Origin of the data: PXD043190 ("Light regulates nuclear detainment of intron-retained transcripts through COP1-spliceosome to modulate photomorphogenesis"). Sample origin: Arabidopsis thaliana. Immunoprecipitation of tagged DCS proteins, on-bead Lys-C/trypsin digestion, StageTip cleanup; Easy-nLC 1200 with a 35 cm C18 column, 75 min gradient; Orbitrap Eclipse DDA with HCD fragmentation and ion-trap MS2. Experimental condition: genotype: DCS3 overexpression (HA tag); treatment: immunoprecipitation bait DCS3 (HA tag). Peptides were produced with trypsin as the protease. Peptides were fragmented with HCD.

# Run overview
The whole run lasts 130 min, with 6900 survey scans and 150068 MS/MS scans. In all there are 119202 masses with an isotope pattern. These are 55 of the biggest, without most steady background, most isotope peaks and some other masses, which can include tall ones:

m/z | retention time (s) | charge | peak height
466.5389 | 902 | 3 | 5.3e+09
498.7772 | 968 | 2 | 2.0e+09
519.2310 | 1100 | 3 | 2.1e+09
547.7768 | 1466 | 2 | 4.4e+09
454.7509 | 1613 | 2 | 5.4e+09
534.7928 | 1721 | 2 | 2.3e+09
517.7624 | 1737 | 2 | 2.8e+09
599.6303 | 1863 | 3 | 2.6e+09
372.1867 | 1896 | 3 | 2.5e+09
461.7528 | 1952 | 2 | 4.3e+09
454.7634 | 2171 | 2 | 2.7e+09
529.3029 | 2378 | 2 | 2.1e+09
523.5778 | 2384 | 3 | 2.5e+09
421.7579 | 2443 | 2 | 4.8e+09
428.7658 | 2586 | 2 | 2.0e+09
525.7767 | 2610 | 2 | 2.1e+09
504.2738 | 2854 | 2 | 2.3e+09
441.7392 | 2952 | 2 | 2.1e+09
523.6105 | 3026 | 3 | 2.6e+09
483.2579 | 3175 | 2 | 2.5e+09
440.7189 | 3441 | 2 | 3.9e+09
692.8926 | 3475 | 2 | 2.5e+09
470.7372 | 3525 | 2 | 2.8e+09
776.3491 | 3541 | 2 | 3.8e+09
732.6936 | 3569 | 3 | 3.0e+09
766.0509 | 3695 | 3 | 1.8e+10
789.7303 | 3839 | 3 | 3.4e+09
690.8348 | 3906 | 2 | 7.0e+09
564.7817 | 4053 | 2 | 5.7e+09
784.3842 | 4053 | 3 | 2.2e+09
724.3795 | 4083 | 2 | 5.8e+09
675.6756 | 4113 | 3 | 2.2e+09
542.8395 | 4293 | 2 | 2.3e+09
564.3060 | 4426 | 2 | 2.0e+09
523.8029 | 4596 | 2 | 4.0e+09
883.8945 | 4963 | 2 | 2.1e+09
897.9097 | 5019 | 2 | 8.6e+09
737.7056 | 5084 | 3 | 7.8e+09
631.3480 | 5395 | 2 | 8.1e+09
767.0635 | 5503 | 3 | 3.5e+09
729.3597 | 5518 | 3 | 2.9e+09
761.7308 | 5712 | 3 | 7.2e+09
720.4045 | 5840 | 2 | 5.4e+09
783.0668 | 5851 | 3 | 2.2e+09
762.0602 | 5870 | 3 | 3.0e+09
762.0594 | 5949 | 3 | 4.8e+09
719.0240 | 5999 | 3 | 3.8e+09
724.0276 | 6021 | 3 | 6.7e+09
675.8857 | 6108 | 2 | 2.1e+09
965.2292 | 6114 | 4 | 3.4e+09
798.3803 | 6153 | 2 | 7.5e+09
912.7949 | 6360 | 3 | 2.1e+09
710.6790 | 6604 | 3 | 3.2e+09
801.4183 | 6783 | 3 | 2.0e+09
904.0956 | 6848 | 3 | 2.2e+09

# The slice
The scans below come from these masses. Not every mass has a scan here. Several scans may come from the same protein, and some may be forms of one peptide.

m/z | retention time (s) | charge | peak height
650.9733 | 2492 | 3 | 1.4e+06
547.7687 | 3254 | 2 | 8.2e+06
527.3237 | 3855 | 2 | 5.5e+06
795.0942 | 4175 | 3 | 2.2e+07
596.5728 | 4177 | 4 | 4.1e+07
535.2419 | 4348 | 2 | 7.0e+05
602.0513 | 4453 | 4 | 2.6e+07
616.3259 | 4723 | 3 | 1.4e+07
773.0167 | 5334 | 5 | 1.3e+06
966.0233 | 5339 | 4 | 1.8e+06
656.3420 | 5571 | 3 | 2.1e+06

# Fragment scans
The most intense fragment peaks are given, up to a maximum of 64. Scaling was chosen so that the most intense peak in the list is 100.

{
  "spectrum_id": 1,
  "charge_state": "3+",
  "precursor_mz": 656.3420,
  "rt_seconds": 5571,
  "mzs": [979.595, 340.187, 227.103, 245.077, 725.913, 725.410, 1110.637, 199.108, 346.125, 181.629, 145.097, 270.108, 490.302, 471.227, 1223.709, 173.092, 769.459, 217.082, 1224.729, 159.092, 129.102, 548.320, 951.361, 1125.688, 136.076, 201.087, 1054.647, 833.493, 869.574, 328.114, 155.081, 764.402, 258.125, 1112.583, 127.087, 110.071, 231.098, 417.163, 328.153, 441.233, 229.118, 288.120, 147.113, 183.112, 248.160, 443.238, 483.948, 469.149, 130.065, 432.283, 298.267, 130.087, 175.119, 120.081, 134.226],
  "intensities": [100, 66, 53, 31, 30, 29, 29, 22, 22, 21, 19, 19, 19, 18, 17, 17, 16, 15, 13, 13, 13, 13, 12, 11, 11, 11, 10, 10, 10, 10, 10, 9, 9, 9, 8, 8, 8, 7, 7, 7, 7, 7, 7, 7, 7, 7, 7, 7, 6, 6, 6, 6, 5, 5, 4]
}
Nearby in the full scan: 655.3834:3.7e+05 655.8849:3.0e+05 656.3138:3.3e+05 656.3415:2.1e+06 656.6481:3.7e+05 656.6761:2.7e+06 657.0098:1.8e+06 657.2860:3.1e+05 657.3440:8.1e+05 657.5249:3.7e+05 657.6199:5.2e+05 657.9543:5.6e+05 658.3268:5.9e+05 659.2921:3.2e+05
Putative peptide: ATDETPELMPLTHVLATK 99%
Peak labels: 110.071 immonium H, 129.102 y1-H2O, 130.087 y1-NH3, 145.097 a2, 147.113 y1, 155.081 b2-H2O, 173.092 b2, 248.160 y2, 270.108 b3-H2O, 288.120 b3, 328.114 int(TDE-H2O), 328.153 int(ETP), 340.187 int(PEL), 346.125 int(TDE), 417.163 b4, 432.283 y4, 441.233 int(TPEL), 471.227 int(PELM), 490.302 y9++, 548.320 int(PLTHV), 725.410 y13++, 725.913 y13++ isotope, 769.459 y7, 979.595 y9, 1110.637 y10, 1223.709 y11

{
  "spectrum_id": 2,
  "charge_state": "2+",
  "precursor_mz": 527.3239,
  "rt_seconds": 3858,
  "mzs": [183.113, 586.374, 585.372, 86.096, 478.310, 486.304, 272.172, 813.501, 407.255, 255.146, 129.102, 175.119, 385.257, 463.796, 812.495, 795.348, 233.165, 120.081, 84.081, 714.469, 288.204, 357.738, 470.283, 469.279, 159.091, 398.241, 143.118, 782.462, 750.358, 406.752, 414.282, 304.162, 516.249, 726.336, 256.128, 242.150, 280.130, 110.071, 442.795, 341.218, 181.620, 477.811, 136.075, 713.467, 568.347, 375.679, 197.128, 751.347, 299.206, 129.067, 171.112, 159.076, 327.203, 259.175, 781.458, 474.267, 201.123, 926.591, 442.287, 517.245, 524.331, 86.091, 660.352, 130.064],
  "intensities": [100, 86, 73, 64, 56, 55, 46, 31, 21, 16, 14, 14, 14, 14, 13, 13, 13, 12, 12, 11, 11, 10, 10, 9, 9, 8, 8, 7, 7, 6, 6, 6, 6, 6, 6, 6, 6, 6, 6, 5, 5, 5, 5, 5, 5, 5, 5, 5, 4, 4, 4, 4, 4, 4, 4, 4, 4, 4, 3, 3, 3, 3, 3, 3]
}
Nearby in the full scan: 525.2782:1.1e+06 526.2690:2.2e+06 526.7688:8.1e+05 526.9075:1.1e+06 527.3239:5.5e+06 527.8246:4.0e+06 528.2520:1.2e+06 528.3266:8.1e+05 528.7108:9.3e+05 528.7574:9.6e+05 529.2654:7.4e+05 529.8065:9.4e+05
Putative peptide: QLKPTTIPR 99%
Peak labels: 84.081 immonium K-NH3, 86.096 immonium L/I, 175.119 y1, 242.150 b2, 255.146 y2-NH3, 272.172 y2, 327.203 int(KPT), 385.257 y3, 398.241 y7-NH3++, 406.752 y7++, 469.279 y4-NH3, 486.304 y4, 568.347 b5, 812.495 y7

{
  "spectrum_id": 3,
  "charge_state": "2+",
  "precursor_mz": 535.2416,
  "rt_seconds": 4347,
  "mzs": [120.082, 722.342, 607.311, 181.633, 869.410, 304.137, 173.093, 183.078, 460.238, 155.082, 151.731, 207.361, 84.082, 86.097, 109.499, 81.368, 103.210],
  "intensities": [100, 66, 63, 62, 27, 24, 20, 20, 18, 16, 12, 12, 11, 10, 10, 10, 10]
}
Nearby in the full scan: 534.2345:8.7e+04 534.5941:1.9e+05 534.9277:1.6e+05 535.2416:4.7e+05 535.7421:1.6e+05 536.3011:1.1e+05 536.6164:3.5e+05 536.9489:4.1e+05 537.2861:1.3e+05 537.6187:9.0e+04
Putative peptide: EAFDFRPGM 99%
Peak labels: 120.082 immonium F, 155.082 int(PG), 173.093 a2, 183.078 b2-H2O, 304.137 y3, 460.238 y4, 607.311 y5, 722.342 y6, 869.410 y7

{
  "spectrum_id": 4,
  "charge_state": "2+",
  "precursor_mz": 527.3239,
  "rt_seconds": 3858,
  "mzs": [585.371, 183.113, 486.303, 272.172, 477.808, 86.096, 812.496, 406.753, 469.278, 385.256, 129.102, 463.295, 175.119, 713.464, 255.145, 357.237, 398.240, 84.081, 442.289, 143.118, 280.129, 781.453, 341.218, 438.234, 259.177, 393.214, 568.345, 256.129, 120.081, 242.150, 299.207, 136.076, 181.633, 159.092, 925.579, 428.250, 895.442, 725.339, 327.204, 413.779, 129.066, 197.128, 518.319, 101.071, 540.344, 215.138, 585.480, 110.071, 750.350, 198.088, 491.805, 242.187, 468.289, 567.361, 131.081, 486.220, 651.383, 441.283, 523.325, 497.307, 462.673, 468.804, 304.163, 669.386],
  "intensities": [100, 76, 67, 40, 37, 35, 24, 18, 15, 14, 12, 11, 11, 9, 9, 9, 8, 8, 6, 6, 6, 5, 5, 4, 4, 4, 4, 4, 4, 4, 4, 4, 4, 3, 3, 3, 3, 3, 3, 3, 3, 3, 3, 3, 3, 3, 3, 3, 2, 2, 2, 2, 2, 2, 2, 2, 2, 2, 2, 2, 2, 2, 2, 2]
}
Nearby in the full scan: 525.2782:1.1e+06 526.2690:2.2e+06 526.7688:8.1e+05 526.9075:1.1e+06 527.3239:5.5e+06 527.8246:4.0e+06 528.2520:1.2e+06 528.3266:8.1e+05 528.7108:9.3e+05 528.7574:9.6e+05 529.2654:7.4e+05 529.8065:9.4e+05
Same precursor as scan 2 and at about the same time. Recurring here: that scan's b2, b5, y1, y2, y3, y4, y7 and y7++.
Putative peptide: QLKPTTIPR 99%
Peak labels: 84.081 immonium K-NH3, 86.096 immonium L/I, 101.071 a1, 175.119 y1, 197.128 int(TI-H2O), 215.138 int(TI), 242.150 b2, 242.187 int(LK), 255.145 y2-NH3, 272.172 y2, 327.204 int(KPT), 385.256 y3, 398.240 y7-NH3++, 406.753 y7++, 428.250 int(KPTT), 463.295 y8++, 468.289 y4-H2O, 469.278 y4-NH3, 486.303 y4, 518.319 precursor-H2O++, 568.345 b5, 651.383 b6-H2O, 812.496 y7, 925.579 y8

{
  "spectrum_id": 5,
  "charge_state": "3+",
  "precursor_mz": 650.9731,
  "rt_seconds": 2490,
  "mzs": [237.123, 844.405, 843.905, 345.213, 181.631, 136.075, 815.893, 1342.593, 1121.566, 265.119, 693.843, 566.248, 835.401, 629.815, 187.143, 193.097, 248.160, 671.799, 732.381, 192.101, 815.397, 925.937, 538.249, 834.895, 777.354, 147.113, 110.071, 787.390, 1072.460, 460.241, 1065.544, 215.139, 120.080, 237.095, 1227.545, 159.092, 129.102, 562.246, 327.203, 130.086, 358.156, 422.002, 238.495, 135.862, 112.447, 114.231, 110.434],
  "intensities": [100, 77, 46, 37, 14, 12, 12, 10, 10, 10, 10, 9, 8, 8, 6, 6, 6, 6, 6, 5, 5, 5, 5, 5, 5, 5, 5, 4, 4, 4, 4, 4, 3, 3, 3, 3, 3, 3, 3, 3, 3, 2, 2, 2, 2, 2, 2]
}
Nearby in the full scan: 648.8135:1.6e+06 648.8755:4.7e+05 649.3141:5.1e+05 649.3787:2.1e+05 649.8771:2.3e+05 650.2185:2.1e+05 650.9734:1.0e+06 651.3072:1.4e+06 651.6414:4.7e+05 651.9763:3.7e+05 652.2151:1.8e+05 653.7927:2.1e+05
Putative peptide: TYGGWGAHGGGAFSGKDPTK 99%
Peak labels: 110.071 immonium H, 120.080 immonium F, 129.102 y1-H2O, 130.086 y1-NH3, 136.075 immonium Y, 147.113 y1, 159.092 immonium W, 237.123 a2, 248.160 y2, 265.119 b2, 327.203 y3-H2O, 345.213 y3, 460.241 y4, 629.815 y13++, 693.843 y15++, 732.381 y7, 815.397 y17++, 834.895 y18-H2O++, 835.401 y18-NH3++, 843.905 y18++, 844.405 y18++ isotope, 1072.460 b12, 1121.566 y12

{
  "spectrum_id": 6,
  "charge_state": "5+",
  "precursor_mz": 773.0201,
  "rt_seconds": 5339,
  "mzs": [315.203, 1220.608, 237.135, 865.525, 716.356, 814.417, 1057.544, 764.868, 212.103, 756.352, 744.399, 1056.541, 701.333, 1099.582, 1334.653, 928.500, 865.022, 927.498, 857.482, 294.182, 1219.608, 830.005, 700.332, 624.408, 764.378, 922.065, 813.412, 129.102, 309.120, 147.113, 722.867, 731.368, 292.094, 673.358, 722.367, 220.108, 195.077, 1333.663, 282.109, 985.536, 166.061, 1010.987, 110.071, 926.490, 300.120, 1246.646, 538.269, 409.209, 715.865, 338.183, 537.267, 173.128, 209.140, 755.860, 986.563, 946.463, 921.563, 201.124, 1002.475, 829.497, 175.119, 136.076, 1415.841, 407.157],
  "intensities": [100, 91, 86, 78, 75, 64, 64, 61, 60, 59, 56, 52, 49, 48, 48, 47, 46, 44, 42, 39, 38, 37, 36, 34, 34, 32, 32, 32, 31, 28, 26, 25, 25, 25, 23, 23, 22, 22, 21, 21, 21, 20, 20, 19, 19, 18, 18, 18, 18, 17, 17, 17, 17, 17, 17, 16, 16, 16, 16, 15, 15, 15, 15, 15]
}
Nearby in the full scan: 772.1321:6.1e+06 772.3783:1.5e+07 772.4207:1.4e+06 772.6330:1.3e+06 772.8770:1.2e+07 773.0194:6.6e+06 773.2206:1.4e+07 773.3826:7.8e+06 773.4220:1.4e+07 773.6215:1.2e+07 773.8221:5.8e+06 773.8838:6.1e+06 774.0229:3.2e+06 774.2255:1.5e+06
Putative peptide: VHTVLISTQHDETVTNDEIAADLKEHVIKPVIPAK 90%
Peak labels: 110.071 immonium H, 129.102 y1-H2O, 147.113 y1, 201.124 y2-NH3, 209.140 a2, 237.135 b2, 315.203 y3, 338.183 b3, 624.408 y6, 722.367 b13-H2O++, 722.867 b13-H2O++ isotope, 731.368 b13++, 829.497 y15++, 865.022 y16++, 865.525 y16++ isotope, 921.563 y17++, 922.065 y17++ isotope, 1099.582 b10-NH3
Probably mixed in: NPNYEILYQDFK/2 at m/z 772.37, with 212.103 b2, 294.182 y2, 409.209 y3, 537.267 y4, 700.332 y5, 813.412 y6

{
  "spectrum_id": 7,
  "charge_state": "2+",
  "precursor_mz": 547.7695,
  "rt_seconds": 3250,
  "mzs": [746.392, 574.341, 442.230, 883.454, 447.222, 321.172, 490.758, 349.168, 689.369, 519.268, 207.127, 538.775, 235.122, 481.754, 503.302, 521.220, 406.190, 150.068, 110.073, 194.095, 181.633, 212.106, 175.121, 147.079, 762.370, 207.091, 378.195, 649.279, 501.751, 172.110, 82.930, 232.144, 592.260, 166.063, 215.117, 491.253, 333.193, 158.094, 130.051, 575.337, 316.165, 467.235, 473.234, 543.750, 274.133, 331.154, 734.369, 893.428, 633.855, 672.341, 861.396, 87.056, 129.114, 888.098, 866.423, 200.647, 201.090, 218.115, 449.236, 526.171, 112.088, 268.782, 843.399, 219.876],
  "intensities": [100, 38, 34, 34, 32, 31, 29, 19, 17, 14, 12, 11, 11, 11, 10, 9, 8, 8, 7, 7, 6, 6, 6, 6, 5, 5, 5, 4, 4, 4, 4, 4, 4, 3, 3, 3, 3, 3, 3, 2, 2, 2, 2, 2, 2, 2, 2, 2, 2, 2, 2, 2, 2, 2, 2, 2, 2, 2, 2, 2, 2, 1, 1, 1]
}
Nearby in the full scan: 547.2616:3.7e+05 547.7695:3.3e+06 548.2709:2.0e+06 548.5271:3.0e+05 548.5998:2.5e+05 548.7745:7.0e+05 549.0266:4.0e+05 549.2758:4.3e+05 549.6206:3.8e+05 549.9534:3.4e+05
Putative peptide: GGPHGDAGLTGR 99%
Peak labels: 87.056 a2, 110.073 immonium H, 112.088 immonium R-NH3, 129.114 immonium R, 158.094 y1-NH3, 175.121 y1, 194.095 b3-H2O, 207.127 int(PH-CO), 212.106 b3, 215.117 y2-NH3, 232.144 y2, 235.122 int(PH), 316.165 y3-NH3, 321.172 a4, 331.154 b4-H2O, 333.193 y3, 349.168 b4, 378.195 a5, 406.190 b5, 442.230 y9++, 481.754 y10-H2O++, 490.758 y10++, 503.302 y5, 519.268 y11++, 521.220 b6, 538.775 precursor-H2O++, 574.341 y6, 592.260 b7, 649.279 b8, 672.341 y7-NH3, 689.369 y7, 734.369 a9, 746.392 y8, 762.370 b9, 866.423 y9-NH3, 883.454 y9

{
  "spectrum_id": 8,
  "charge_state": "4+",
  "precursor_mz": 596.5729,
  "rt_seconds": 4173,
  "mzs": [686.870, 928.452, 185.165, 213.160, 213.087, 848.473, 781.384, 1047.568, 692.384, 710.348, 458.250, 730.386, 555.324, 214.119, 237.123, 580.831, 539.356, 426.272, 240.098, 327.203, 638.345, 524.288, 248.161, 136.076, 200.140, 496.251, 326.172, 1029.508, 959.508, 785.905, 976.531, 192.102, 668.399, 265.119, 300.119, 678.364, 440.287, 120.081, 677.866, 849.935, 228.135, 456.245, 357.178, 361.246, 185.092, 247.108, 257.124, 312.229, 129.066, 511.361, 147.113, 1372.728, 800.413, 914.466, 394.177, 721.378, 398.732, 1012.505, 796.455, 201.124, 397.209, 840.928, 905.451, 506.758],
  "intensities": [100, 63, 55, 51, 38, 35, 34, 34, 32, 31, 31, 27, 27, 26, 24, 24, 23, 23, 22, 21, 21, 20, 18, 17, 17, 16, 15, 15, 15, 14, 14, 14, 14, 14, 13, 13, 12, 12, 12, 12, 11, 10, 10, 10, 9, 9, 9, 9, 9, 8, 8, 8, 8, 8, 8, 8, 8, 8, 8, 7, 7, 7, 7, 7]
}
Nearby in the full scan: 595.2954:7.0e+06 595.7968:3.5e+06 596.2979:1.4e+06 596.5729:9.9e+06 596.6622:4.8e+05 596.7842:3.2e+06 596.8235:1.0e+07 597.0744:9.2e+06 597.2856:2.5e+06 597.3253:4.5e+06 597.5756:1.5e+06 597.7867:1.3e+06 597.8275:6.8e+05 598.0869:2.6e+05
Putative peptide: VLVNIEQQSPDIAQGVHGHLTK 99%
Peak labels: 147.113 y1, 185.092 int(SP), 185.165 a2, 200.140 int(NI-CO), 213.087 int(PD), 213.160 b2, 214.119 int(VN), 228.135 int(NI), 248.161 y2, 257.124 int(QQ), 300.119 int(SPD), 312.229 b3, 326.172 int(PDI), 327.203 int(LVN), 357.178 int(NIE), 361.246 y3, 397.209 int(PDIA), 426.272 b4, 440.287 int(LVNI), 456.245 int(VNIE), 458.250 y13+++, 511.361 a5, 524.288 y10++, 539.356 b5, 555.324 y5, 580.831 y11++, 638.345 y12++, 668.399 b6, 677.866 y13-H2O++, 678.364 y13-H2O++ isotope, 686.870 y13++, 692.384 y6, 721.378 y14-H2O++, 730.386 y14++, 785.905 y15-NH3++, 796.455 b7, 848.473 y8, 849.935 y16-NH3++, 959.508 y9-NH3, 976.531 y9, 1047.568 y10, 1372.728 y13

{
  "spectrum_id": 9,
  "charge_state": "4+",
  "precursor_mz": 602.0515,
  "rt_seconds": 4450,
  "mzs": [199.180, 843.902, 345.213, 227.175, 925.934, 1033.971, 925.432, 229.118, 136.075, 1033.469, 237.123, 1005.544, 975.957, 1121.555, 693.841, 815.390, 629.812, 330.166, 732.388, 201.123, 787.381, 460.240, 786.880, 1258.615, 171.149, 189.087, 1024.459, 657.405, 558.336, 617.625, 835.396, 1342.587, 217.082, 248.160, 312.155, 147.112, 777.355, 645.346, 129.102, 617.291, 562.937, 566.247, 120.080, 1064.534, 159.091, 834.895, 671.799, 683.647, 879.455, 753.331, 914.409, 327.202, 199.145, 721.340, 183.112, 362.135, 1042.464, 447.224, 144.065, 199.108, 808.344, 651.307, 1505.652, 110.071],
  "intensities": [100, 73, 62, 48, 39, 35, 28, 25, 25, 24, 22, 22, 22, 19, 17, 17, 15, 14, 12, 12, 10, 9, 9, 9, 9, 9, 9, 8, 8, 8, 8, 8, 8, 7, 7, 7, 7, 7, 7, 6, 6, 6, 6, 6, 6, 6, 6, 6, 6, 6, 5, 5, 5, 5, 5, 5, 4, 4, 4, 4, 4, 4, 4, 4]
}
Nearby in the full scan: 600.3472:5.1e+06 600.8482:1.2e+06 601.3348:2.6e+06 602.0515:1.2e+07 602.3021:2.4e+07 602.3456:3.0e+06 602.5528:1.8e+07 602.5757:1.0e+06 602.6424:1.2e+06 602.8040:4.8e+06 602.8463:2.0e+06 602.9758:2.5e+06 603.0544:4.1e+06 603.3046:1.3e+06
Against scan 5, the neutral mass is about 454.28 Da heavier. The peaks in common include that scan's y3, y4, y7, y12, y13++, y15++, y17++ and y18++.
Putative peptide: IIIDTYGGWGAHGGGAFSGKDPTK 99%
Peak labels: 110.071 immonium H, 120.080 immonium F, 129.102 y1-H2O, 136.075 immonium Y, 147.112 y1, 159.091 immonium W, 189.087 int(DT-CO), 199.108 int(PT), 199.180 a2, 201.123 int(ID-CO), 217.082 int(DT), 227.175 b2, 229.118 int(ID), 248.160 y2, 312.155 int(IDT-H2O), 327.202 y3-H2O, 330.166 int(IDT), 345.213 y3, 460.240 y4, 562.937 y18+++, 617.291 y19+++, 617.625 y19+++ isotope, 629.812 y13++, 693.841 y15++, 732.388 y7, 786.880 y16++, 787.381 y16++ isotope, 815.390 y17++, 834.895 y18-H2O++, 835.396 y18-NH3++, 843.902 y18++, 879.455 y8, 925.432 y19++, 925.934 y19++ isotope, 975.957 y20++, 1024.459 y21-H2O++, 1033.469 y21++, 1033.971 y21++ isotope, 1064.534 y11, 1121.555 y12, 1258.615 y13

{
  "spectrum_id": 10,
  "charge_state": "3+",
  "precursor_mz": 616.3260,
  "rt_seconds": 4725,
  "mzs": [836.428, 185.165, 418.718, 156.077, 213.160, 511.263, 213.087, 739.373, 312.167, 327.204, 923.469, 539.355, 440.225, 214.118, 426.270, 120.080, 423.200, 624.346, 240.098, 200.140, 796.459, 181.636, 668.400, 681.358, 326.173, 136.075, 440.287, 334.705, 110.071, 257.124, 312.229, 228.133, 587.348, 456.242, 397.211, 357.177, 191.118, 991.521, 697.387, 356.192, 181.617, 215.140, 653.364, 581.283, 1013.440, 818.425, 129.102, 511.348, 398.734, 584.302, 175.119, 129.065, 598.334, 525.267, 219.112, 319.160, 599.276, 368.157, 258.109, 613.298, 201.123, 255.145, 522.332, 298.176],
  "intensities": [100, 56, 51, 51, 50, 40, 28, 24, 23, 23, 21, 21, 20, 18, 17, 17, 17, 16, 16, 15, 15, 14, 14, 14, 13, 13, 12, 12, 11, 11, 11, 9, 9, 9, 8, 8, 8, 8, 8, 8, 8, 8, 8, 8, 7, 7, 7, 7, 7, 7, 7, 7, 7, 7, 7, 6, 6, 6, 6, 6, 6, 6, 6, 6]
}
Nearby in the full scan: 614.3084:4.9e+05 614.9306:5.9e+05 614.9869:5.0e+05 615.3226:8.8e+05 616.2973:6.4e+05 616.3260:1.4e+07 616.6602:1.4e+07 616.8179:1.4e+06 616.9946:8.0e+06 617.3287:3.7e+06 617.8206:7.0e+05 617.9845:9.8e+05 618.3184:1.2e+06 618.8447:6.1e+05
Against scan 8, this peptide measures about 536.31 Da lighter. Shared peaks include that scan's b2, b3, b4, b5, b6 and b7. Moved by the same mass: scan 8's y6 to 156.077 (y1 here), y8 to 312.167 (y3 here), y9 to 440.225 (y4 here), y10 to 511.263 (y5 here), y13 to 836.428 (y8 here).
Putative peptide: VLVNIEQQSPDIAQGVH 99%
Peak labels: 110.071 immonium H, 156.077 y1, 185.165 a2, 200.140 int(NI-CO), 213.087 int(PD), 213.160 b2, 214.118 int(VN), 228.133 int(NI), 240.098 int(EQ-H2O), 255.145 y2, 257.124 int(QQ), 258.109 int(EQ), 312.167 y3, 312.229 b3, 326.173 int(PDI), 327.204 int(LVN), 356.192 int(AQGV), 357.177 int(NIE), 397.211 int(PDIA), 418.718 y8++, 423.200 y4-NH3, 426.270 b4, 440.225 y4, 440.287 int(LVNI), 511.263 y5, 522.332 b5-NH3, 525.267 int(PDIAQ), 539.355 b5, 581.283 y11-H2O++, 624.346 y6, 668.400 b6, 739.373 y7, 796.459 b7, 818.425 y8-H2O, 836.428 y8, 923.469 y9

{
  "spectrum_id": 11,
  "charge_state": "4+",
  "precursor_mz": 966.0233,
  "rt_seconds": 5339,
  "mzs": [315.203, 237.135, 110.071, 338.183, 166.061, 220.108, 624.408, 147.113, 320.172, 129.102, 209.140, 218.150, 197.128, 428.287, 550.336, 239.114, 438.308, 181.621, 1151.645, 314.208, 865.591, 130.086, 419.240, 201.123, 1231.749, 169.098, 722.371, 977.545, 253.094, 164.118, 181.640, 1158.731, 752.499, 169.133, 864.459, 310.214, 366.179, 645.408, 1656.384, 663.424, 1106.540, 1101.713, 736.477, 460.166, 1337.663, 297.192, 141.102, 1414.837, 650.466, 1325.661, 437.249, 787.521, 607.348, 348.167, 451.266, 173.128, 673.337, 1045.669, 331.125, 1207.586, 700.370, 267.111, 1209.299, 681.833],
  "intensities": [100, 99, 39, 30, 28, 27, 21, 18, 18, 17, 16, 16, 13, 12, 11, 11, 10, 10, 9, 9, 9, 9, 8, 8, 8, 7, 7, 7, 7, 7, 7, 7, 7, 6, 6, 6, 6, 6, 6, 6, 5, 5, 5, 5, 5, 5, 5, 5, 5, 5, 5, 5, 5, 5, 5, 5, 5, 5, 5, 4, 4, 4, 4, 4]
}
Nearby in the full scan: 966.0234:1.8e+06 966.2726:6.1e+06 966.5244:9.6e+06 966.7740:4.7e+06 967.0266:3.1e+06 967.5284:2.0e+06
The same neutral mass as scan 6, at another charge and at about the same time. The peaks in common include scan 6's b2, b3, y1, y3 and y6.
Putative peptide: VHTVLISTQHDETVTNDEIAADLKEHVIKPVIPAK 90%
Peak labels: 110.071 immonium H, 129.102 y1-H2O, 130.086 y1-NH3, 141.102 int(PA-CO), 147.113 y1, 169.098 int(PA), 169.133 int(PV-CO), 197.128 int(PV), 201.123 y2-NH3, 209.140 a2, 218.150 y2, 237.135 b2, 239.114 int(HT), 253.094 int(HD), 267.111 int(EH), 297.192 y3-H2O, 310.214 int(PVI), 314.208 int(TVL), 315.203 y3, 320.172 b3-H2O, 331.125 int(TND), 338.183 b3, 348.167 int(EHV-H2O), 366.179 int(EHV), 419.240 b4-H2O, 428.287 y4, 437.249 b4, 438.308 int(VIKP), 451.266 int(HTVL), 460.166 int(TNDE), 550.336 b5, 624.408 y6, 645.408 b6-H2O, 663.424 b6, 722.371 b13-H2O++, 736.477 y13++, 752.499 y7, 865.591 y8, 1101.713 y10, 1656.384 y30++

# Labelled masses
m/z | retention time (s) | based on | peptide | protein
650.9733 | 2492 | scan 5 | TYGGWGAHGGGAFSGKDPTK | METK3 (or a close relative)
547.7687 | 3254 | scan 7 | GGPHGDAGLTGR | METK3 (or a close relative)
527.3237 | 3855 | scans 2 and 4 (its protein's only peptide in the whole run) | QLKPTTIPR | Glyoxal oxidase-related protein (F4K172) (rests on one peptide)
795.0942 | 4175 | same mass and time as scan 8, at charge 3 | VLVNIEQQSPDIAQGVHGHLTK | METK3 (or a close relative)
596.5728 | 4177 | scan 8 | VLVNIEQQSPDIAQGVHGHLTK | METK3 (or a close relative)
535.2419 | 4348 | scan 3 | EAFDFRPGM | METK3
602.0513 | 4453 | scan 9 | IIIDTYGGWGAHGGGAFSGKDPTK | METK3 (or a close relative)
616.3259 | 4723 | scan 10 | VLVNIEQQSPDIAQGVH | METK3 (or a close relative)
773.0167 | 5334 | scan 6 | VHTVLISTQHDETVTNDEIAADLKEHVIKPVIPAK | METK3
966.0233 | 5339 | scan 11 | VHTVLISTQHDETVTNDEIAADLKEHVIKPVIPAK | METK3
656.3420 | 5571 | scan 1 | ATDETPELMPLTHVLATK | METK3 (or a close relative)

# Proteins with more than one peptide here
- Scans 1, 3, 5, 6, 7, 8, 9, 10 and 11: 8 peptides of S-adenosylmethionine synthase 3 (METK3, Q9SJL8). These scans cover residues 92-113, 130-147, 188-222, 241-252, 254-277 and 339-347 of its 390 residues. 6 of the peptides could also come from a close relative.